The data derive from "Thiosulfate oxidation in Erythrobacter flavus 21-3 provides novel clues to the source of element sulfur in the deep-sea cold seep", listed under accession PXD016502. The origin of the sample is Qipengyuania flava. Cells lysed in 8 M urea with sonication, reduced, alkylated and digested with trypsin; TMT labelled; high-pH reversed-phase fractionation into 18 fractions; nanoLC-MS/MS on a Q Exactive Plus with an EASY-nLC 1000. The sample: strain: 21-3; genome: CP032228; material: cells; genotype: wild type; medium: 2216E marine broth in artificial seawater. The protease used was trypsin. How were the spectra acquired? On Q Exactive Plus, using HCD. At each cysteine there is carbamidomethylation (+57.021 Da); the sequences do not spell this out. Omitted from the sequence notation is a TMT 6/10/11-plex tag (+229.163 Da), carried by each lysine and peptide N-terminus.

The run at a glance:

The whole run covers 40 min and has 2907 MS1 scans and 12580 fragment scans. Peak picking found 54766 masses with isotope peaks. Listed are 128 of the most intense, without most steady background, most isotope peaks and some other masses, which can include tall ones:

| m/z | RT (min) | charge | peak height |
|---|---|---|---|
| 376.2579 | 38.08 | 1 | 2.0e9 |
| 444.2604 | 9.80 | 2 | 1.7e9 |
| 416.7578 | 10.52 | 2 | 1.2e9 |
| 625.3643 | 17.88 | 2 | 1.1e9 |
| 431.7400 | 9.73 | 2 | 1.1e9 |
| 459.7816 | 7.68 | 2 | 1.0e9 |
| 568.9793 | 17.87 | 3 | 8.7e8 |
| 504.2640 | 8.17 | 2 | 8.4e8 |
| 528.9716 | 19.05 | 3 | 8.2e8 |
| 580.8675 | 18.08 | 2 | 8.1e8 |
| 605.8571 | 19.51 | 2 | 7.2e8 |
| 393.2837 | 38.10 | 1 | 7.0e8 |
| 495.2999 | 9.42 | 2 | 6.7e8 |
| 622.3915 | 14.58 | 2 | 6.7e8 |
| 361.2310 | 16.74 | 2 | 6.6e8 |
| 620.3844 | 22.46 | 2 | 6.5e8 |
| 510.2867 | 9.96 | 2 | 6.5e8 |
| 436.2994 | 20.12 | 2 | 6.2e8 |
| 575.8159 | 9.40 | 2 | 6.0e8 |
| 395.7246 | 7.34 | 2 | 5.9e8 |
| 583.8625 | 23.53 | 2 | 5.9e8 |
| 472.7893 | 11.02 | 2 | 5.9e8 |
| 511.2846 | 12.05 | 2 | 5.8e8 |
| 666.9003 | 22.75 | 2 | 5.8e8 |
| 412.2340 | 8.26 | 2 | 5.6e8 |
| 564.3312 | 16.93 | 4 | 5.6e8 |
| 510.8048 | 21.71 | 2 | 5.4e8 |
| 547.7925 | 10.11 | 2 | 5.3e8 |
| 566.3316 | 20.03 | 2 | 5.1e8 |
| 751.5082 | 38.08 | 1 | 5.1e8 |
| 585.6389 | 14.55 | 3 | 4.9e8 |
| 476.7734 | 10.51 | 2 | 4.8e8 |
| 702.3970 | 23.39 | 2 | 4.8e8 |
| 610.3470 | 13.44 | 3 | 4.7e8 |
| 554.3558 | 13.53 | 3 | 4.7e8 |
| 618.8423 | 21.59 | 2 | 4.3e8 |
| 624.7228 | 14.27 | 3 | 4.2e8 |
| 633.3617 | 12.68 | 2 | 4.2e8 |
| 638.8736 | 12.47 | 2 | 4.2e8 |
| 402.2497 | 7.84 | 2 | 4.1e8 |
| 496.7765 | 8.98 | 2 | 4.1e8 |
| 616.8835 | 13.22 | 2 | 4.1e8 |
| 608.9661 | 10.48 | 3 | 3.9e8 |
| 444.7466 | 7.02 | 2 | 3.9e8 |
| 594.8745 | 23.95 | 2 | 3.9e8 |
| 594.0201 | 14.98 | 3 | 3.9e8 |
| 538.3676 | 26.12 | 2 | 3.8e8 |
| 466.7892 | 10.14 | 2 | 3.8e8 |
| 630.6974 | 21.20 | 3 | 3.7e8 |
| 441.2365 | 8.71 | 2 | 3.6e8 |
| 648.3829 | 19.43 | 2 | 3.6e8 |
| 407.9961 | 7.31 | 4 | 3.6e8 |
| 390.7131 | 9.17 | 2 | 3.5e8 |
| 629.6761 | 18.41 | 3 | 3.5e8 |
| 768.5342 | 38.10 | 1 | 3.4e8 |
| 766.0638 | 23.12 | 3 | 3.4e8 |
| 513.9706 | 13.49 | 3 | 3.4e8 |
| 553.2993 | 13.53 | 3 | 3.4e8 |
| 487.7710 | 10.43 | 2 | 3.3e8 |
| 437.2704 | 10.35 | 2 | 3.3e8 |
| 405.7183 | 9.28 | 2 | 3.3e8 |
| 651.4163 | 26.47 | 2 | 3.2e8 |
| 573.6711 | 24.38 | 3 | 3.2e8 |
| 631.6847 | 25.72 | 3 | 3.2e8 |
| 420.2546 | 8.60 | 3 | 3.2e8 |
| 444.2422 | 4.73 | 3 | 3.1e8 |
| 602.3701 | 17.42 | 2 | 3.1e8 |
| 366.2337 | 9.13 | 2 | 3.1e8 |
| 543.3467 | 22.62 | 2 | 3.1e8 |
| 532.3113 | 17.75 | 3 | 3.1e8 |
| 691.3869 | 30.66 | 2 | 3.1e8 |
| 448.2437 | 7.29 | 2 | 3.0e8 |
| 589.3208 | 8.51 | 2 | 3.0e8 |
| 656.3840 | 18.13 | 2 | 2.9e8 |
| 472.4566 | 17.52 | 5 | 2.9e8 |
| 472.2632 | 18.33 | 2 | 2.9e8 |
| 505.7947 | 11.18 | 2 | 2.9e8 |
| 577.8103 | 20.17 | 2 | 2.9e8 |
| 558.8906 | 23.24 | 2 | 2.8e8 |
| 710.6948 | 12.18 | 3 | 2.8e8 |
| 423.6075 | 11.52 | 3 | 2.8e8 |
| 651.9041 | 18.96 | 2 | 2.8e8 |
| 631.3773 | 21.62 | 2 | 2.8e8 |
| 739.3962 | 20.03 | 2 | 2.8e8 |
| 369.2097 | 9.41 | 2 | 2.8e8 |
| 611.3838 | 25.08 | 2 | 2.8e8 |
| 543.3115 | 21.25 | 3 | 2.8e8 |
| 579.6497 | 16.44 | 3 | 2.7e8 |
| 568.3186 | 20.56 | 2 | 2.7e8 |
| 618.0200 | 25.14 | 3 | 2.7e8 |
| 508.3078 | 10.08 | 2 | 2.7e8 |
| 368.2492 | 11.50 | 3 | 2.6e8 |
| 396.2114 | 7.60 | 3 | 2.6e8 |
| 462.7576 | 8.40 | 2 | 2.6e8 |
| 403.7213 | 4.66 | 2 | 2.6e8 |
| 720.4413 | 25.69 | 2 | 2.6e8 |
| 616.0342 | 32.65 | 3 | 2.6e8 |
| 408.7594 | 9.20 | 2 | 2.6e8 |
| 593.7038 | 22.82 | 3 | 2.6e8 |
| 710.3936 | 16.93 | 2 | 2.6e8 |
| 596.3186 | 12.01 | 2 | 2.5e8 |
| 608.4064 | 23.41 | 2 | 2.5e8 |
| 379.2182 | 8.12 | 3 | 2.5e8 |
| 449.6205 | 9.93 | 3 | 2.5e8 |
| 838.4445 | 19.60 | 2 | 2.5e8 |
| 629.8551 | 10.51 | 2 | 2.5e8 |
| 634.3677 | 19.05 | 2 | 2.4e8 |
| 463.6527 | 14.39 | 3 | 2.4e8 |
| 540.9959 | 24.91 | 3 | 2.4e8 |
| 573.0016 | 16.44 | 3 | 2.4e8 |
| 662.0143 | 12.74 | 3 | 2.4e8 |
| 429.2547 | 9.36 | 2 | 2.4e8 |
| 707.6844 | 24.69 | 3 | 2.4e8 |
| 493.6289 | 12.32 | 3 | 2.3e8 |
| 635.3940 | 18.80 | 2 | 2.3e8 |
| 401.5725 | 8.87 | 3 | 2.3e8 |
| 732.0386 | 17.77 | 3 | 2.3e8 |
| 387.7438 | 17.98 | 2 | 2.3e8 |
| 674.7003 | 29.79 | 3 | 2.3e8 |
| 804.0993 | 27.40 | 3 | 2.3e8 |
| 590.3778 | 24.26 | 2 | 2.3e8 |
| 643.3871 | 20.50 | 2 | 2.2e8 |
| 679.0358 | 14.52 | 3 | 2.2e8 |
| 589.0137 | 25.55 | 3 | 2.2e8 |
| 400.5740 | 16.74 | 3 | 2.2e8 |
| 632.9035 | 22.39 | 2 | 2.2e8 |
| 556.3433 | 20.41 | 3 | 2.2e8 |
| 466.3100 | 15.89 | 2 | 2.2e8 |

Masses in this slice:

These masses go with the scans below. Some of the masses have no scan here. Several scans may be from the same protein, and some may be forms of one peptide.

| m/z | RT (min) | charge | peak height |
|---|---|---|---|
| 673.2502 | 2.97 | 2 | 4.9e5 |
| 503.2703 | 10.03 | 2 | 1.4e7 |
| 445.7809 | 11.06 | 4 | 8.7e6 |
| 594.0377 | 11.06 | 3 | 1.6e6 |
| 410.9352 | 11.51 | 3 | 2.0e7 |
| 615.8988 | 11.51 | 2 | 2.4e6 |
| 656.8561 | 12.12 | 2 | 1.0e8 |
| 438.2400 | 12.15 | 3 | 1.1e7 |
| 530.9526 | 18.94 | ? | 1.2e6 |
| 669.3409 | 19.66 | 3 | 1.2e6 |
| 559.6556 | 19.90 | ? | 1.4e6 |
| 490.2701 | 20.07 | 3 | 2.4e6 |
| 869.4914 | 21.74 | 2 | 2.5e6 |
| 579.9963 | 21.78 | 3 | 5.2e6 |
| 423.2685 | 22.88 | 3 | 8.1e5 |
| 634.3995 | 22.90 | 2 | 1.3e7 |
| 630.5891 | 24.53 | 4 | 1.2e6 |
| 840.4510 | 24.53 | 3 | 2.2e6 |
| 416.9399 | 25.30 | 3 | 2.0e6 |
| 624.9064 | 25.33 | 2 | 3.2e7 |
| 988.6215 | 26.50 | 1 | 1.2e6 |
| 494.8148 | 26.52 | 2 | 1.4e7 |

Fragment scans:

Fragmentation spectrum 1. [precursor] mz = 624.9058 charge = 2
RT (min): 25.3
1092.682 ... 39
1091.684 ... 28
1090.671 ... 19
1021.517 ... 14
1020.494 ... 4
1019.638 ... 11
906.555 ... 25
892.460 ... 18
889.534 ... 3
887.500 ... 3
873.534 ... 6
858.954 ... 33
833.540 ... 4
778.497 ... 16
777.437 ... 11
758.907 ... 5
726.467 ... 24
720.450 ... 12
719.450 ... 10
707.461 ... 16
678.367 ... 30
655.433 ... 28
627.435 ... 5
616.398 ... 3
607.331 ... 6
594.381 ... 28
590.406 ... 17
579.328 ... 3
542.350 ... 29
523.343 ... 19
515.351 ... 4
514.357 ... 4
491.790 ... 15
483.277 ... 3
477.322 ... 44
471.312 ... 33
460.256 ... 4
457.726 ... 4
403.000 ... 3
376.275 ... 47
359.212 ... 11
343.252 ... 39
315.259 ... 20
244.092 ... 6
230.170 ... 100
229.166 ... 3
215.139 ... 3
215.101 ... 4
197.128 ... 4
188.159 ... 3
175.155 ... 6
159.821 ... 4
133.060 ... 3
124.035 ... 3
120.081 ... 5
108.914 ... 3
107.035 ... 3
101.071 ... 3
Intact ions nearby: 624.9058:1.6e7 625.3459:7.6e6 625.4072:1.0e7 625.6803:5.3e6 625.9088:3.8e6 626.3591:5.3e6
Matches:
1. LQALAFK - 99%
Protein: DUF1343 domain-containing protein (D0Y83_10605, A0A5P6NCA0, Qipengyuania flava)
Explained peaks: 101.07 -> imm Q | 120.08 -> imm F | 230.17 -> whole tag | 315.26 -> a1 | 343.25 -> b1 | 376.28 -> y1 | 471.31 -> b2 | 514.36 -> a3 | 523.34 -> y2 | 542.35 -> b3 | 594.38 -> y3 | 616.40 -> precursor-NH3^2+ | 627.44 -> a4 | 655.43 -> b4 | 707.46 -> y4 | 726.47 -> b5 | 778.50 -> y5 | 873.53 -> b6 | 889.53 -> y6-NH3 | 906.56 -> y6

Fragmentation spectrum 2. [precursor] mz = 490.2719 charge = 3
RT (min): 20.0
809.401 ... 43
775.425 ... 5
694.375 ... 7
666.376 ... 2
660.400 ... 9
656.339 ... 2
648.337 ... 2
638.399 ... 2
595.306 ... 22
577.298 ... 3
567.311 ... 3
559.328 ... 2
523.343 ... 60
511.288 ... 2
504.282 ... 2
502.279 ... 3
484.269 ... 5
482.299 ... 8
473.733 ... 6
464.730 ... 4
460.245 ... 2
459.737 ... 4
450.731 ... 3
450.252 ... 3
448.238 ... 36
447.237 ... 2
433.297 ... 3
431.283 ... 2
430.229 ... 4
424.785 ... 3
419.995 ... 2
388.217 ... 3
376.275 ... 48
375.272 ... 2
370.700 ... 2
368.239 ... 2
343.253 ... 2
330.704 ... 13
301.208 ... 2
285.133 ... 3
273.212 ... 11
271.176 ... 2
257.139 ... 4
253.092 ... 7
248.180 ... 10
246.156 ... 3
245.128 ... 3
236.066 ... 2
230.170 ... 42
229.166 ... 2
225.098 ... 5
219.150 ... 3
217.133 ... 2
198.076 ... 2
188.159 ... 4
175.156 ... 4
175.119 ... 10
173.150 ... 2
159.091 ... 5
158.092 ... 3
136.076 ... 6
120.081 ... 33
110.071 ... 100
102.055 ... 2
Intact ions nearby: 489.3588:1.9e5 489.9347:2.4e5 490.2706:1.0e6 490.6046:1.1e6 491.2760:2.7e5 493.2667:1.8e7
Matches:
1. W[+31.9898]FVDHFK - 90%
Protein: DUF1343 domain-containing protein (D0Y83_10605, A0A5P6NCA0, Qipengyuania flava)
Explained peaks: 110.07 -> imm H | 120.08 -> imm F | 159.09 -> imm W | 225.10 -> DH-CO internal | 230.17 -> whole tag | 253.09 -> DH internal | 257.14 -> HF-CO internal | 285.13 -> HF internal | 330.70 -> y3^2+ | 376.28 -> y1 | 388.22 -> y4^2+ | 448.24 -> b1 | 464.73 -> b5-H2O^2+ | 473.73 -> b5^2+ | 484.27 -> precursor-H2O^3+ | 502.28 -> y6-H2O^2+ | 511.29 -> y6^2+ | 523.34 -> y2 | 567.31 -> a2 | 577.30 -> b2-H2O | 595.31 -> b2 | 660.40 -> y3 | 666.38 -> a3 | 694.38 -> b3 | 775.43 -> y4 | 809.40 -> b4

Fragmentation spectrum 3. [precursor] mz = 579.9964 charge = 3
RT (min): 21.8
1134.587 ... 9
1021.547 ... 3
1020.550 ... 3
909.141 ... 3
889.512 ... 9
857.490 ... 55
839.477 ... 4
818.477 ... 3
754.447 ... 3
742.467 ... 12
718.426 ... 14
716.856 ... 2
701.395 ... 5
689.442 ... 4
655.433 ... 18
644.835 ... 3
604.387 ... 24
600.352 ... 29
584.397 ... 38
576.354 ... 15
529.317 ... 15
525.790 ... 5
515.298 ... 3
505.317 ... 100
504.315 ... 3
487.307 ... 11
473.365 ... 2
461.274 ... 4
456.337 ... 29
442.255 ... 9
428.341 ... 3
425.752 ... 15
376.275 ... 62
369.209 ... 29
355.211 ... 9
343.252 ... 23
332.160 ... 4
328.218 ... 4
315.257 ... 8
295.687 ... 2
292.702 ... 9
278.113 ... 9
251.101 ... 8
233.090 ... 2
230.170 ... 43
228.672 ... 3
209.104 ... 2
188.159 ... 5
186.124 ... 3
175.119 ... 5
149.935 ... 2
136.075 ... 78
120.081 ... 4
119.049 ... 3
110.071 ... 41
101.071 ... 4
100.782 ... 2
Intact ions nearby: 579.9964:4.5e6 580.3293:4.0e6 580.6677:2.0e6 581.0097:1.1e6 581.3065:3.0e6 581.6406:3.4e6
Matches:
1. LLQASDYNVEK - 99%
Protein: ATP-dependent Clp protease ATP-binding subunit ClpX (clpX, A0A222EXB9, Qipengyuania flava)
Explained peaks: 101.07 -> imm Q | 136.08 -> imm Y | 230.17 -> whole tag | 278.11 -> YN internal | 315.26 -> a1 | 343.25 -> b1 | 376.28 -> y1 | 428.34 -> a2 | 456.34 -> b2 | 487.31 -> y2-H2O | 505.32 -> y2 | 584.40 -> b3 | 604.39 -> y3 | 655.43 -> b4 | 701.40 -> y4-NH3 | 718.43 -> y4 | 742.47 -> b5 | 839.48 -> b6-H2O | 857.49 -> b6 | 1020.55 -> b7 | 1021.55 -> b7 M+1 | 1134.59 -> b8
Likely interfering peptide: AIDAHLAELAEK, charge 3, m/z 580.34; its peaks: 529.32 -> b3 | 576.35 -> y3 | 600.35 -> b4 | 689.44 -> y4 | 818.48 -> y5 | 889.51 -> y6

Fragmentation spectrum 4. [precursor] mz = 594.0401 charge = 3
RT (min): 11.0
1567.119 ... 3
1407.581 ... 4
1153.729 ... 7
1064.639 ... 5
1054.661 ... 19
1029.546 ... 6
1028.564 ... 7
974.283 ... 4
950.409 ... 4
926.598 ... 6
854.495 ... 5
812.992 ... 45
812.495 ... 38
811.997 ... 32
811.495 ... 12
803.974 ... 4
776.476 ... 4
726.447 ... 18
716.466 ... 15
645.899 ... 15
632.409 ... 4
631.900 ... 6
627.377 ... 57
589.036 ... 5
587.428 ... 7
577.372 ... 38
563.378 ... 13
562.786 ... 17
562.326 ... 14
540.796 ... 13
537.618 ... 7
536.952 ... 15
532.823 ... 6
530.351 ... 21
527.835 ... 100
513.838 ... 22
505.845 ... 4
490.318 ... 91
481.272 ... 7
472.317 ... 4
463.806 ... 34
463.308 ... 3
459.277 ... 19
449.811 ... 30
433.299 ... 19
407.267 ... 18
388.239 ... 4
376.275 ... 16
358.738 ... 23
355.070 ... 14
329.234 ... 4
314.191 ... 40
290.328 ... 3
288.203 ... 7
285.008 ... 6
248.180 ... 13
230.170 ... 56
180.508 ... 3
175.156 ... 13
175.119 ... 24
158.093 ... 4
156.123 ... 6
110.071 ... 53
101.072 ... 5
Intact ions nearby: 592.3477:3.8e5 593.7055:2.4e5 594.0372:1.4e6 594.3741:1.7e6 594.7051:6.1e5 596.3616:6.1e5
Matches:
1. KEPIQVHGGK - 99%
Protein: ATP-dependent Clp protease ATP-binding subunit ClpX (clpX, A0A222EXB9, Qipengyuania flava)
Explained peaks: 101.07 -> imm Q | 110.07 -> imm H | 230.17 -> whole tag | 314.19 -> y4^2+ | 358.74 -> b2^2+ | 376.28 -> y1 | 407.27 -> b3^2+ | 433.30 -> y2 | 463.81 -> b4^2+ | 490.32 -> y3 | 527.84 -> b5^2+ | 532.82 -> y8^2+ | 577.37 -> b6^2+ | 587.43 -> b1 | 627.38 -> y4 | 645.90 -> b7^2+ | 716.47 -> b2 | 726.45 -> y5 | 854.50 -> y6 | 926.60 -> b4 | 1054.66 -> b5 | 1064.64 -> y8 | 1153.73 -> b6

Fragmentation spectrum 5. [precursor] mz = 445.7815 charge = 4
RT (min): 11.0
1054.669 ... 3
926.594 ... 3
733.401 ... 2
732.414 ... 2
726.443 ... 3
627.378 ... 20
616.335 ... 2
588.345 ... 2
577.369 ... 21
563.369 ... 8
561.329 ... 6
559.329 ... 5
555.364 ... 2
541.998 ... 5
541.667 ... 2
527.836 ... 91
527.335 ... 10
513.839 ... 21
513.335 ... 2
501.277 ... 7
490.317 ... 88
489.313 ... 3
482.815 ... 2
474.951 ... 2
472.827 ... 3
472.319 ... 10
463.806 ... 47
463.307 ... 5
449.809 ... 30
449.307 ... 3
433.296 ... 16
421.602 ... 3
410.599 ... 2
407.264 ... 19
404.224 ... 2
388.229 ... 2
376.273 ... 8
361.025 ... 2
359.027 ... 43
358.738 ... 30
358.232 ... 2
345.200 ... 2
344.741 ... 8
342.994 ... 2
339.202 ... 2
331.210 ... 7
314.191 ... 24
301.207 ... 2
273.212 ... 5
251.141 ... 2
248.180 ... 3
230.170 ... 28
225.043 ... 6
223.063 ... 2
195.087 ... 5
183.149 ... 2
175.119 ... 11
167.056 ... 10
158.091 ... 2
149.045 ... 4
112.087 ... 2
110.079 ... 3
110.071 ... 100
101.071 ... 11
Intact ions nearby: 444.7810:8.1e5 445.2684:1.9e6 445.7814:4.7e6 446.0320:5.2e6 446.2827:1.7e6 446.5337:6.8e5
Same neutral mass as scan 4, at another charge and at about the same time. Shared peaks include that scan's b5^2+, b6^2+, y1, y2, y3, y4, y4^2+ and y5.
Matches:
1. KEPIQVHGGK - 99%
Protein: ATP-dependent Clp protease ATP-binding subunit ClpX (clpX, A0A222EXB9, Qipengyuania flava)
Explained peaks: 101.07 -> imm Q | 110.07 -> imm H | 195.09 -> HG internal | 230.17 -> whole tag | 314.19 -> y4^2+ | 339.20 -> PIQ internal | 358.74 -> b2^2+ | 376.27 -> y1 | 407.26 -> b3^2+ | 433.30 -> y2 | 463.81 -> b4^2+ | 490.32 -> y3 | 527.84 -> b5^2+ | 577.37 -> b6^2+ | 588.35 -> y9-H2O^2+ | 627.38 -> y4 | 726.44 -> y5 | 1054.67 -> b5

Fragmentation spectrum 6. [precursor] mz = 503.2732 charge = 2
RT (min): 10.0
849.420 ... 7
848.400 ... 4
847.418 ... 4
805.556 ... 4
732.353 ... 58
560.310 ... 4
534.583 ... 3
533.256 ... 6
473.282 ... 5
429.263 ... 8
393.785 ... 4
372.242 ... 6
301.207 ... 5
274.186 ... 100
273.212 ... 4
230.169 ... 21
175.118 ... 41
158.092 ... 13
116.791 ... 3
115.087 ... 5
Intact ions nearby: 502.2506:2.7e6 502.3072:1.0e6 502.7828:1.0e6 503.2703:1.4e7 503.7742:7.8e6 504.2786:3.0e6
Matches:
1. AAGMGDVR - 75%
Protein: Glycerol-3-phosphate acyltransferase (plsY, A0A3T1CK15, Qipengyuania flava), if the peptide is right
Explained peaks: 158.09 -> y1-NH3 | 175.12 -> y1 | 230.17 -> whole tag | 273.21 -> a1 | 274.19 -> y2 | 301.21 -> b1 | 372.24 -> b2 | 429.26 -> b3 | 560.31 -> b4 | 732.35 -> b6

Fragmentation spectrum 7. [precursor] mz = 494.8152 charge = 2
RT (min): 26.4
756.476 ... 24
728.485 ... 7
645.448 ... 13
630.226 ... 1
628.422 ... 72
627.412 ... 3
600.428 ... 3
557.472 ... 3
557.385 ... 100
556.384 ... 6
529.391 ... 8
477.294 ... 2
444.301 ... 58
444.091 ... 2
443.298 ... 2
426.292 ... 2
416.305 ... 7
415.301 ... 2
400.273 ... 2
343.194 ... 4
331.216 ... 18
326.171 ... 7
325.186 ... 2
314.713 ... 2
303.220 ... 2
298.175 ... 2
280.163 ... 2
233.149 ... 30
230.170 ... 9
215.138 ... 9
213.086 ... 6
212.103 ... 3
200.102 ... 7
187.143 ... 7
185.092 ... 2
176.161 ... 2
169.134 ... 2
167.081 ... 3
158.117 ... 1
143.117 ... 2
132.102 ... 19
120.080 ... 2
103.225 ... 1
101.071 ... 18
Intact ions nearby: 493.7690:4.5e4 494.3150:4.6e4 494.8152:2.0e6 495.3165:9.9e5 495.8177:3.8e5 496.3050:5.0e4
Matches:
1. TLLAQTL - 99%
Protein: ATP-dependent Clp protease ATP-binding subunit ClpX (clpX, A0A222EXB9, Qipengyuania flava)
Explained peaks: 101.07 -> imm Q | 132.10 -> y1 | 200.10 -> AQ internal | 215.14 -> y2-H2O | 230.17 -> whole tag | 233.15 -> y2 | 303.22 -> a1 | 331.22 -> b1 | 343.19 -> y3-H2O | 416.31 -> a2 | 426.29 -> b2-H2O | 444.30 -> b2 | 529.39 -> a3 | 557.39 -> b3 | 600.43 -> a4 | 628.42 -> b4 | 728.49 -> a5 | 756.48 -> b5

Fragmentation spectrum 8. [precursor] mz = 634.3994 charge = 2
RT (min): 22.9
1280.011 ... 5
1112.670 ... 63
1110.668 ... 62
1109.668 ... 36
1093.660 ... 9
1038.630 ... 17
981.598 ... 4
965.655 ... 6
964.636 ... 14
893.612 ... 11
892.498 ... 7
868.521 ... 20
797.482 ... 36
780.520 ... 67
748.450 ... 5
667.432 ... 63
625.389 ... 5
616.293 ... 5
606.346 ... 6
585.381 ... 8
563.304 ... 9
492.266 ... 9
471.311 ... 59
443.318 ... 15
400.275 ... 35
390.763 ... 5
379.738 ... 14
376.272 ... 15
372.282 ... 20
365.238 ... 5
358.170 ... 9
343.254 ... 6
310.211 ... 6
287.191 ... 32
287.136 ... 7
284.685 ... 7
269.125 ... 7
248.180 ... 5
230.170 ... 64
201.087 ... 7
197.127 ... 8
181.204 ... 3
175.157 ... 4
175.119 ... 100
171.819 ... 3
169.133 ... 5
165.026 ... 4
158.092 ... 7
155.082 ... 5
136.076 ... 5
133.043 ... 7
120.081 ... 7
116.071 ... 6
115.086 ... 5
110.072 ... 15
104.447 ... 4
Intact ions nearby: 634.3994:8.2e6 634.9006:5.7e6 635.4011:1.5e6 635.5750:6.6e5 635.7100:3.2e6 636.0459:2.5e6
Matches:
1. GLAPVLIAER - 99%
Protein: Glycerol-3-phosphate acyltransferase (plsY, A0A3T1CK15, Qipengyuania flava)
Explained peaks: 158.09 -> y1-NH3 | 169.13 -> PV-CO internal | 175.12 -> y1 | 197.13 -> PV internal | 201.09 -> AE internal | 230.17 -> whole tag | 287.14 -> y2-NH3 | 287.19 -> b1 | 310.21 -> PVL internal | 358.17 -> y3-NH3 | 372.28 -> a2 | 400.28 -> b2 | 443.32 -> a3 | 471.31 -> b3 | 625.39 -> precursor-H2O^2+ | 667.43 -> b5 | 780.52 -> b6 | 797.48 -> y7 | 868.52 -> y8 | 964.64 -> b8 | 981.60 -> y9

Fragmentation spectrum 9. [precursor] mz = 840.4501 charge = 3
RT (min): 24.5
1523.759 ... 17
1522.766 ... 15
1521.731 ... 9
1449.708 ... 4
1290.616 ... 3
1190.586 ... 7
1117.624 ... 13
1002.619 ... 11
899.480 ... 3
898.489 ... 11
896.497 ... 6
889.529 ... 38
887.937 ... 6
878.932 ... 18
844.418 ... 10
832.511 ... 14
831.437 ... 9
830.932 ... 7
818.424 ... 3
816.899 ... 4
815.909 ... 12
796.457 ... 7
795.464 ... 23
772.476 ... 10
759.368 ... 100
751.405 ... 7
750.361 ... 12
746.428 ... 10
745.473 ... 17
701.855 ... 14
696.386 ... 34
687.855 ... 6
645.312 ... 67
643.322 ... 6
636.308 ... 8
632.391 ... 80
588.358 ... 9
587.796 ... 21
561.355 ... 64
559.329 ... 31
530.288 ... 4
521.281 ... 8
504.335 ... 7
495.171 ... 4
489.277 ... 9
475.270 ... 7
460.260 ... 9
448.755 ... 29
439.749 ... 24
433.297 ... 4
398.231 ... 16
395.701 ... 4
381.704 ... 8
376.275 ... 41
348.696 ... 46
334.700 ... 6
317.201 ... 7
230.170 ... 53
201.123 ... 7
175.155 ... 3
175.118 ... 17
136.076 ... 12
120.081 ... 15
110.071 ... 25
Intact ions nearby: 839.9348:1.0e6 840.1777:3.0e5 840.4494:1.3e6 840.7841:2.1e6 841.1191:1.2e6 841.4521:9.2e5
Matches:
1. ETVHVTYDDLDLGSIAGQK - 99%
Protein: UrcA family protein (D0Y83_03080, A0A3T1CF01, Qipengyuania flava)
Explained peaks: 110.07 -> imm H | 136.08 -> imm Y | 201.12 -> TV internal | 230.17 -> whole tag | 348.70 -> b4^2+ | 376.28 -> y1 | 398.23 -> b5^2+ | 439.75 -> b6-H2O^2+ | 448.76 -> b6^2+ | 460.26 -> b2 | 495.17 -> TYDD internal | 504.34 -> y2 | 521.28 -> b7-H2O^2+ | 530.29 -> b7^2+ | 559.33 -> b3 | 561.36 -> y3 | 587.80 -> b8^2+ | 632.39 -> y4 | 636.31 -> b9-H2O^2+ | 645.31 -> b9^2+ | 696.39 -> b4 | 701.86 -> b10^2+ | 745.47 -> y5 | 750.36 -> b11-H2O^2+ | 759.37 -> b11^2+ | 795.46 -> b5 | 815.91 -> b12^2+ | 832.51 -> y6 | 844.42 -> b13^2+ | 878.93 -> b14-H2O^2+ | 887.94 -> b14^2+ | 889.53 -> y7 | 896.50 -> b6 | 1002.62 -> y8

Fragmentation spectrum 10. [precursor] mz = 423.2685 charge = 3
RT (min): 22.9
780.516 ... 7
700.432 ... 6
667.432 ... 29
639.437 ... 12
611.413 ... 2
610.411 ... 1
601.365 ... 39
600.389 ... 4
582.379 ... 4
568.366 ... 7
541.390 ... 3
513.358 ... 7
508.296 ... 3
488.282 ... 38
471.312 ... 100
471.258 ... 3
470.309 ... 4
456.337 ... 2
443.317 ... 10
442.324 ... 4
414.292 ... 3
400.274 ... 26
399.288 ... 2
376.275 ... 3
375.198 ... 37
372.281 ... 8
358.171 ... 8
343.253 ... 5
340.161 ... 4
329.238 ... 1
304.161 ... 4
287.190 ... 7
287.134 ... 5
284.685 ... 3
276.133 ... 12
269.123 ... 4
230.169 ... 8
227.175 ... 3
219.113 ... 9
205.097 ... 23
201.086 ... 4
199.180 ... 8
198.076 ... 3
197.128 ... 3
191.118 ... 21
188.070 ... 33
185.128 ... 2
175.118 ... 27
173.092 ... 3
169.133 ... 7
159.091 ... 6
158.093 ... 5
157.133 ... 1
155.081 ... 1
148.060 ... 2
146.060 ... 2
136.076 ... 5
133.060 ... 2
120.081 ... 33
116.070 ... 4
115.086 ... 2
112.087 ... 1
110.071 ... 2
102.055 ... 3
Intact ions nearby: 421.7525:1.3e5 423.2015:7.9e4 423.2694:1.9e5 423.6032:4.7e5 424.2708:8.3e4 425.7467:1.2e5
The same neutral mass as scan 8, at another charge and at about the same time. The peaks in common include that scan's b1, b2, b3, b5, b6 and y1.
Matches:
1. GLAPVLIAER - 99%
Protein: Glycerol-3-phosphate acyltransferase (plsY, A0A3T1CK15, Qipengyuania flava)
Explained peaks: 102.06 -> imm E | 112.09 -> imm R-NH3 | 157.13 -> LA-CO internal | 158.09 -> y1-NH3 | 169.13 -> PV-CO internal | 173.09 -> AE-CO internal | 175.12 -> y1 | 185.13 -> LA internal | 197.13 -> PV internal | 199.18 -> LI-CO internal | 201.09 -> AE internal | 227.18 -> LI internal | 230.17 -> whole tag | 287.13 -> y2-NH3 | 287.19 -> b1 | 304.16 -> y2 | 358.17 -> y3-NH3 | 372.28 -> a2 | 375.20 -> y3 | 400.27 -> b2 | 443.32 -> a3 | 471.26 -> y4-NH3 | 471.31 -> b3 | 488.28 -> y4 | 568.37 -> b4 | 601.37 -> y5 | 639.44 -> a5 | 667.43 -> b5 | 700.43 -> y6 | 780.52 -> b6

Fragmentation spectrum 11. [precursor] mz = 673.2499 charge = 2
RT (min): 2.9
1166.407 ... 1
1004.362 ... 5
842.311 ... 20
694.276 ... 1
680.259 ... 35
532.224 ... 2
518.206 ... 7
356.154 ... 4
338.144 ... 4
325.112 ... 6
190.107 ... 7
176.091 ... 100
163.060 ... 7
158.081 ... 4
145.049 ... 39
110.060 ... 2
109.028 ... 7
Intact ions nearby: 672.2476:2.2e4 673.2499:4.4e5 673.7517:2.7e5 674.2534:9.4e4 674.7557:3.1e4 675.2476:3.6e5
Matches: unknown

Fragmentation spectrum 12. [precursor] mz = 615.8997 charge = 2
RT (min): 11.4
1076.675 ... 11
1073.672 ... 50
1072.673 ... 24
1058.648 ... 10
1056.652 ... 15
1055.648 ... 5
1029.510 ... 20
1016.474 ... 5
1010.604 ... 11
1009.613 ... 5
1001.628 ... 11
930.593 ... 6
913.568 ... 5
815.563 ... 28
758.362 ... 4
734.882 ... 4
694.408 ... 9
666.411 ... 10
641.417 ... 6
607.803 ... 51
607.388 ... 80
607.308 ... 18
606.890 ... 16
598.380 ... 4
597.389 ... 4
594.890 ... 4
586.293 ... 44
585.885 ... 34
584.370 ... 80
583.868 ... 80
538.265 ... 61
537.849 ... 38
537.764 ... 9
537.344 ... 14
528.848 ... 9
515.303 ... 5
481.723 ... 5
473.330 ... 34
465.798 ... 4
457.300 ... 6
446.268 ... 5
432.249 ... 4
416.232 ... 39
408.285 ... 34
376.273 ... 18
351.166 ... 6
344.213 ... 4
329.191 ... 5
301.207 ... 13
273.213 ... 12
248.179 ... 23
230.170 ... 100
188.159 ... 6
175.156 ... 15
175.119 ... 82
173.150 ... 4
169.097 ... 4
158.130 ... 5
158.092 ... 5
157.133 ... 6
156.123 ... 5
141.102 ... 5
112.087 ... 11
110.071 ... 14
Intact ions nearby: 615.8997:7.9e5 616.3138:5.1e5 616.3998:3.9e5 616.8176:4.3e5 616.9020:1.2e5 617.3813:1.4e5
Matches:
1. ADVAIKR - 75%
Protein: Bifunctional purine biosynthesis protein PurH (purH, A0A3T1CF59, Qipengyuania flava), if the peptide is right
Explained peaks: 112.09 -> imm R-NH3 | 158.09 -> y1-NH3 | 175.12 -> y1 | 230.17 -> whole tag | 273.21 -> a1 | 301.21 -> b1 | 408.29 -> y5^2+ | 416.23 -> b2 | 465.80 -> y6^2+ | 515.30 -> b3 | 528.85 -> b6^2+ | 606.89 -> precursor-H2O^2+ | 607.39 -> precursor-NH3^2+ | 815.56 -> y5 | 913.57 -> y6-NH3 | 930.59 -> y6

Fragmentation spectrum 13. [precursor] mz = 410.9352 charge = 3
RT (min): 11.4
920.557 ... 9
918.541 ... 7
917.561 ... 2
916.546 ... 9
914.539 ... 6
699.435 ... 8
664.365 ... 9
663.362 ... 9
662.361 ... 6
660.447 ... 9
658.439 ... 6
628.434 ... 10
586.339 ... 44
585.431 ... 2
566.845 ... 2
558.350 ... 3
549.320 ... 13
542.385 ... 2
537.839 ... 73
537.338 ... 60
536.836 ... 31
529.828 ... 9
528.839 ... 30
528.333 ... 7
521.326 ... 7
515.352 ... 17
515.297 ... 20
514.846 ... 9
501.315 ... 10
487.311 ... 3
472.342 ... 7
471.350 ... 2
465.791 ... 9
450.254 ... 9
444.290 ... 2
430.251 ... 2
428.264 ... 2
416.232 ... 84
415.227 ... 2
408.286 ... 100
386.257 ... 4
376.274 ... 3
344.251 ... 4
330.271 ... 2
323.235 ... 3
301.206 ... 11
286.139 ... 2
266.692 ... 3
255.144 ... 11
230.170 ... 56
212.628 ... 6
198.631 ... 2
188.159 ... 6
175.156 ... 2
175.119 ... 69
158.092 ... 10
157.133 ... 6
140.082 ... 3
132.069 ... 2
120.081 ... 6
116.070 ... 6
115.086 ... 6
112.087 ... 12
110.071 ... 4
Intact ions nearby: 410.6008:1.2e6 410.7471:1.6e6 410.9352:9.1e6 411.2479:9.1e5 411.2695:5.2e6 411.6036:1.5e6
Matches:
1. ADVAIKR - 99%
Protein: Bifunctional purine biosynthesis protein PurH (purH, A0A3T1CF59, Qipengyuania flava)
Explained peaks: 112.09 -> imm R-NH3 | 158.09 -> y1-NH3 | 175.12 -> y1 | 230.17 -> whole tag | 266.69 -> y2^2+ | 286.14 -> DVA internal | 301.21 -> b1 | 323.24 -> y3^2+ | 408.29 -> y5^2+ | 416.23 -> b2 | 465.79 -> y6^2+ | 471.35 -> IK internal | 487.31 -> a3 | 515.30 -> b3 | 515.35 -> y2-NH3 | 528.84 -> b6^2+ | 542.39 -> AIK internal | 586.34 -> b4 | 628.43 -> y3-NH3

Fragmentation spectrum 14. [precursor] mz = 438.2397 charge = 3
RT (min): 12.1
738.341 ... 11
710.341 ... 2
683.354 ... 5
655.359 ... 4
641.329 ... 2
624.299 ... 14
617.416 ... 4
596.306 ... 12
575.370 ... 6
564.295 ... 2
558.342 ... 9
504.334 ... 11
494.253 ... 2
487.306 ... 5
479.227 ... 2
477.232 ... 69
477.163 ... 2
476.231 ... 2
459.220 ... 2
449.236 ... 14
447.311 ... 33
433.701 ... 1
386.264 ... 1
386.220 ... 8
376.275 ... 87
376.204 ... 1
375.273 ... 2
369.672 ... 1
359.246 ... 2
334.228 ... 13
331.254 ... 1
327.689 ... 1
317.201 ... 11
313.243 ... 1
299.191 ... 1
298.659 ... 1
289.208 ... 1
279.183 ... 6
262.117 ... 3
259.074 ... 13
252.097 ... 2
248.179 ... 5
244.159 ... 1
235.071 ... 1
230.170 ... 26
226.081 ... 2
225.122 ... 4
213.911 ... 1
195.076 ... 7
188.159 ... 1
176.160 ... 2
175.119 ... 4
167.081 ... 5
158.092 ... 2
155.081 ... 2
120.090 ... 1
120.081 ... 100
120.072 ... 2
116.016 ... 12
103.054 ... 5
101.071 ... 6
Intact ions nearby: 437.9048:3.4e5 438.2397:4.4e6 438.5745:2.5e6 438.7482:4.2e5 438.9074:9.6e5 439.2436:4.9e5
Matches:
1. SCFNQAK - 99%
Protein: UrcA family protein (D0Y83_03080, A0A3T1CF01, Qipengyuania flava)
Explained peaks: 101.07 -> imm Q | 120.08 -> imm F | 230.17 -> whole tag | 262.12 -> FN internal | 289.21 -> a1 | 317.20 -> b1 | 359.25 -> y1-NH3 | 376.28 -> y1 | 447.31 -> y2 | 449.24 -> a2 | 459.22 -> b2-H2O | 477.23 -> b2 | 558.34 -> y3-NH3 | 575.37 -> y3 | 596.31 -> a3 | 624.30 -> b3 | 738.34 -> b4

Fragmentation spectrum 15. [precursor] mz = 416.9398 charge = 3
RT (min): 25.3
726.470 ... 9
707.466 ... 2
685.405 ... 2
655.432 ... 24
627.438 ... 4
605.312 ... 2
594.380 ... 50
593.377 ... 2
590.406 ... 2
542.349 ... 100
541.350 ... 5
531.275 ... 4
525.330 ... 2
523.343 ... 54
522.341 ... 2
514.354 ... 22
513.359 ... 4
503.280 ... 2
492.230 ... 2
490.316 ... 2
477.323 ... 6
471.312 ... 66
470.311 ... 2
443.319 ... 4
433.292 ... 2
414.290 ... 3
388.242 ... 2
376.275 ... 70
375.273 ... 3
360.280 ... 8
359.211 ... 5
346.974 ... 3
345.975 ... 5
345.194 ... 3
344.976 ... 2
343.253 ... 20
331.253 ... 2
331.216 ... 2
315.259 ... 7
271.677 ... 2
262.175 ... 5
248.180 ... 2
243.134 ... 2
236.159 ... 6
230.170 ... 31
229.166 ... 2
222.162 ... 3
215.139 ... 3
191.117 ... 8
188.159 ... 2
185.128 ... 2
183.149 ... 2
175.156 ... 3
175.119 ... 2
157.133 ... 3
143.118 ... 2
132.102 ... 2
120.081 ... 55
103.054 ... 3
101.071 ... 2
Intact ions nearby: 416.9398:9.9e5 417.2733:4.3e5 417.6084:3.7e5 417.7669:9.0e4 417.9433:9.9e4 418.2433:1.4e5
Same neutral mass as scan 1, in a different charge state and at about the same time. Shared peaks include scan 1's b2, b3, b4, b5, y1, y2, y3 and y4.
Matches:
1. LQALAFK - 99%
Protein: DUF1343 domain-containing protein (D0Y83_10605, A0A5P6NCA0, Qipengyuania flava)
Explained peaks: 101.07 -> imm Q | 120.08 -> imm F | 157.13 -> AL-CO internal | 185.13 -> AL internal | 230.17 -> whole tag | 262.18 -> y2^2+ | 315.26 -> a1 | 343.25 -> b1 | 376.28 -> y1 | 443.32 -> a2 | 471.31 -> b2 | 514.35 -> a3 | 523.34 -> y2 | 542.35 -> b3 | 594.38 -> y3 | 627.44 -> a4 | 655.43 -> b4 | 707.47 -> y4 | 726.47 -> b5

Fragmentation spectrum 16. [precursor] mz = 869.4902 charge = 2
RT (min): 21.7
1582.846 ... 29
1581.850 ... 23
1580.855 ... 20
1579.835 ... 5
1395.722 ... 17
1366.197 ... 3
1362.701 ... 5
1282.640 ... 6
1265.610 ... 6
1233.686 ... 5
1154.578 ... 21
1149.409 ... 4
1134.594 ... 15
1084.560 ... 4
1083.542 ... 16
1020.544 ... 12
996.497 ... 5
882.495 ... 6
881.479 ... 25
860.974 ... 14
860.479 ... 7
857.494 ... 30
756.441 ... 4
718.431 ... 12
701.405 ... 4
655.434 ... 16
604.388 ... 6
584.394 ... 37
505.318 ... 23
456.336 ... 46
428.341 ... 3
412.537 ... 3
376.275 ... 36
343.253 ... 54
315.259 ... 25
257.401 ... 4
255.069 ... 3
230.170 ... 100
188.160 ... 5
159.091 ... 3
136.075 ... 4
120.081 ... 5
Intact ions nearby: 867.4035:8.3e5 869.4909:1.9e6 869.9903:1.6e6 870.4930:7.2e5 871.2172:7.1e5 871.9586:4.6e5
The same neutral mass as scan 3, in a different charge state and at about the same time. Shared peaks include that scan's b4, b6, b7, b8, y1, y2, y3 and y4.
Matches:
1. LLQASDYNVEK - 99%
Protein: ATP-dependent Clp protease ATP-binding subunit ClpX (clpX, A0A222EXB9, Qipengyuania flava)
Explained peaks: 136.08 -> imm Y | 230.17 -> whole tag | 315.26 -> a1 | 343.25 -> b1 | 376.28 -> y1 | 428.34 -> a2 | 456.34 -> b2 | 505.32 -> y2 | 584.39 -> b3 | 604.39 -> y3 | 655.43 -> b4 | 701.41 -> y4-NH3 | 718.43 -> y4 | 857.49 -> b6 | 860.48 -> precursor-H2O^2+ | 860.97 -> precursor-NH3^2+ | 881.48 -> y5 | 1020.54 -> b7 | 1083.54 -> y7 | 1134.59 -> b8 | 1154.58 -> y8 | 1233.69 -> b9 | 1265.61 -> y9-NH3 | 1282.64 -> y9 | 1362.70 -> b10 | 1395.72 -> y10

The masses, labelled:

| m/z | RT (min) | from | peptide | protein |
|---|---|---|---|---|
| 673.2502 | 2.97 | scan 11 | not assigned | - |
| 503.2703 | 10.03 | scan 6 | AAGMGDVR (uncertain) | plsY, if the peptide is right |
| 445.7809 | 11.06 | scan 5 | KEPIQVHGGK | clpX |
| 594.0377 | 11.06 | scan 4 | KEPIQVHGGK | clpX |
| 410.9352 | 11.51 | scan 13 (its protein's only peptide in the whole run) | ADVAIKR | purH (rests on one peptide) |
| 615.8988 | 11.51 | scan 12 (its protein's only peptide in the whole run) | ADVAIKR (uncertain) | purH, if the peptide is right (rests on one peptide) |
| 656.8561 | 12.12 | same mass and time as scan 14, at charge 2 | SCFNQAK | UrcA family protein (A0A3T1CF01) |
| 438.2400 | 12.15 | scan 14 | SCFNQAK | UrcA family protein (A0A3T1CF01) |
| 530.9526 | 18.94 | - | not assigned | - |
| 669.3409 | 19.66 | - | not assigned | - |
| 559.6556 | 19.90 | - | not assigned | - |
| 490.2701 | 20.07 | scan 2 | W[+31.9898]FVDHFK | DUF1343 domain-containing protein (A0A5P6NCA0) |
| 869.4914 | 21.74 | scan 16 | LLQASDYNVEK | clpX |
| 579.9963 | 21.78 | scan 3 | LLQASDYNVEK | clpX |
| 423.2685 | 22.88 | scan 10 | GLAPVLIAER | plsY |
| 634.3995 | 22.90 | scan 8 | GLAPVLIAER | plsY |
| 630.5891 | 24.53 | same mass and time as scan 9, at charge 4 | ETVHVTYDDLDLGSIAGQK | UrcA family protein (A0A3T1CF01) |
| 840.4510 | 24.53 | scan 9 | ETVHVTYDDLDLGSIAGQK | UrcA family protein (A0A3T1CF01) |
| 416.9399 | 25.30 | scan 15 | LQALAFK | DUF1343 domain-containing protein (A0A5P6NCA0) |
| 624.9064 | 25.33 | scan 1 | LQALAFK | DUF1343 domain-containing protein (A0A5P6NCA0) |
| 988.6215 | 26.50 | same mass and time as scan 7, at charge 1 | TLLAQTL | clpX |
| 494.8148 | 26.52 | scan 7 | TLLAQTL | clpX |

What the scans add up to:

- Scans 1, 2 and 15: 2 peptides of DUF1343 domain-containing protein (D0Y83_10605, A0A5P6NCA0, Qipengyuania flava). These scans cover residues 181-187 and 323-329 of its 400 residues.
- Scans 3, 4, 5, 7 and 16: 3 peptides of ATP-dependent Clp protease ATP-binding subunit ClpX (clpX, A0A222EXB9, Qipengyuania flava). These scans cover residues 126-132, 165-175 and 405-414 of its 421 residues.
- Scans 9 and 14: 2 peptides of UrcA family protein (D0Y83_03080, A0A3T1CF01, Qipengyuania flava). These scans cover residues 23-41 and 73-79 of its 97 residues.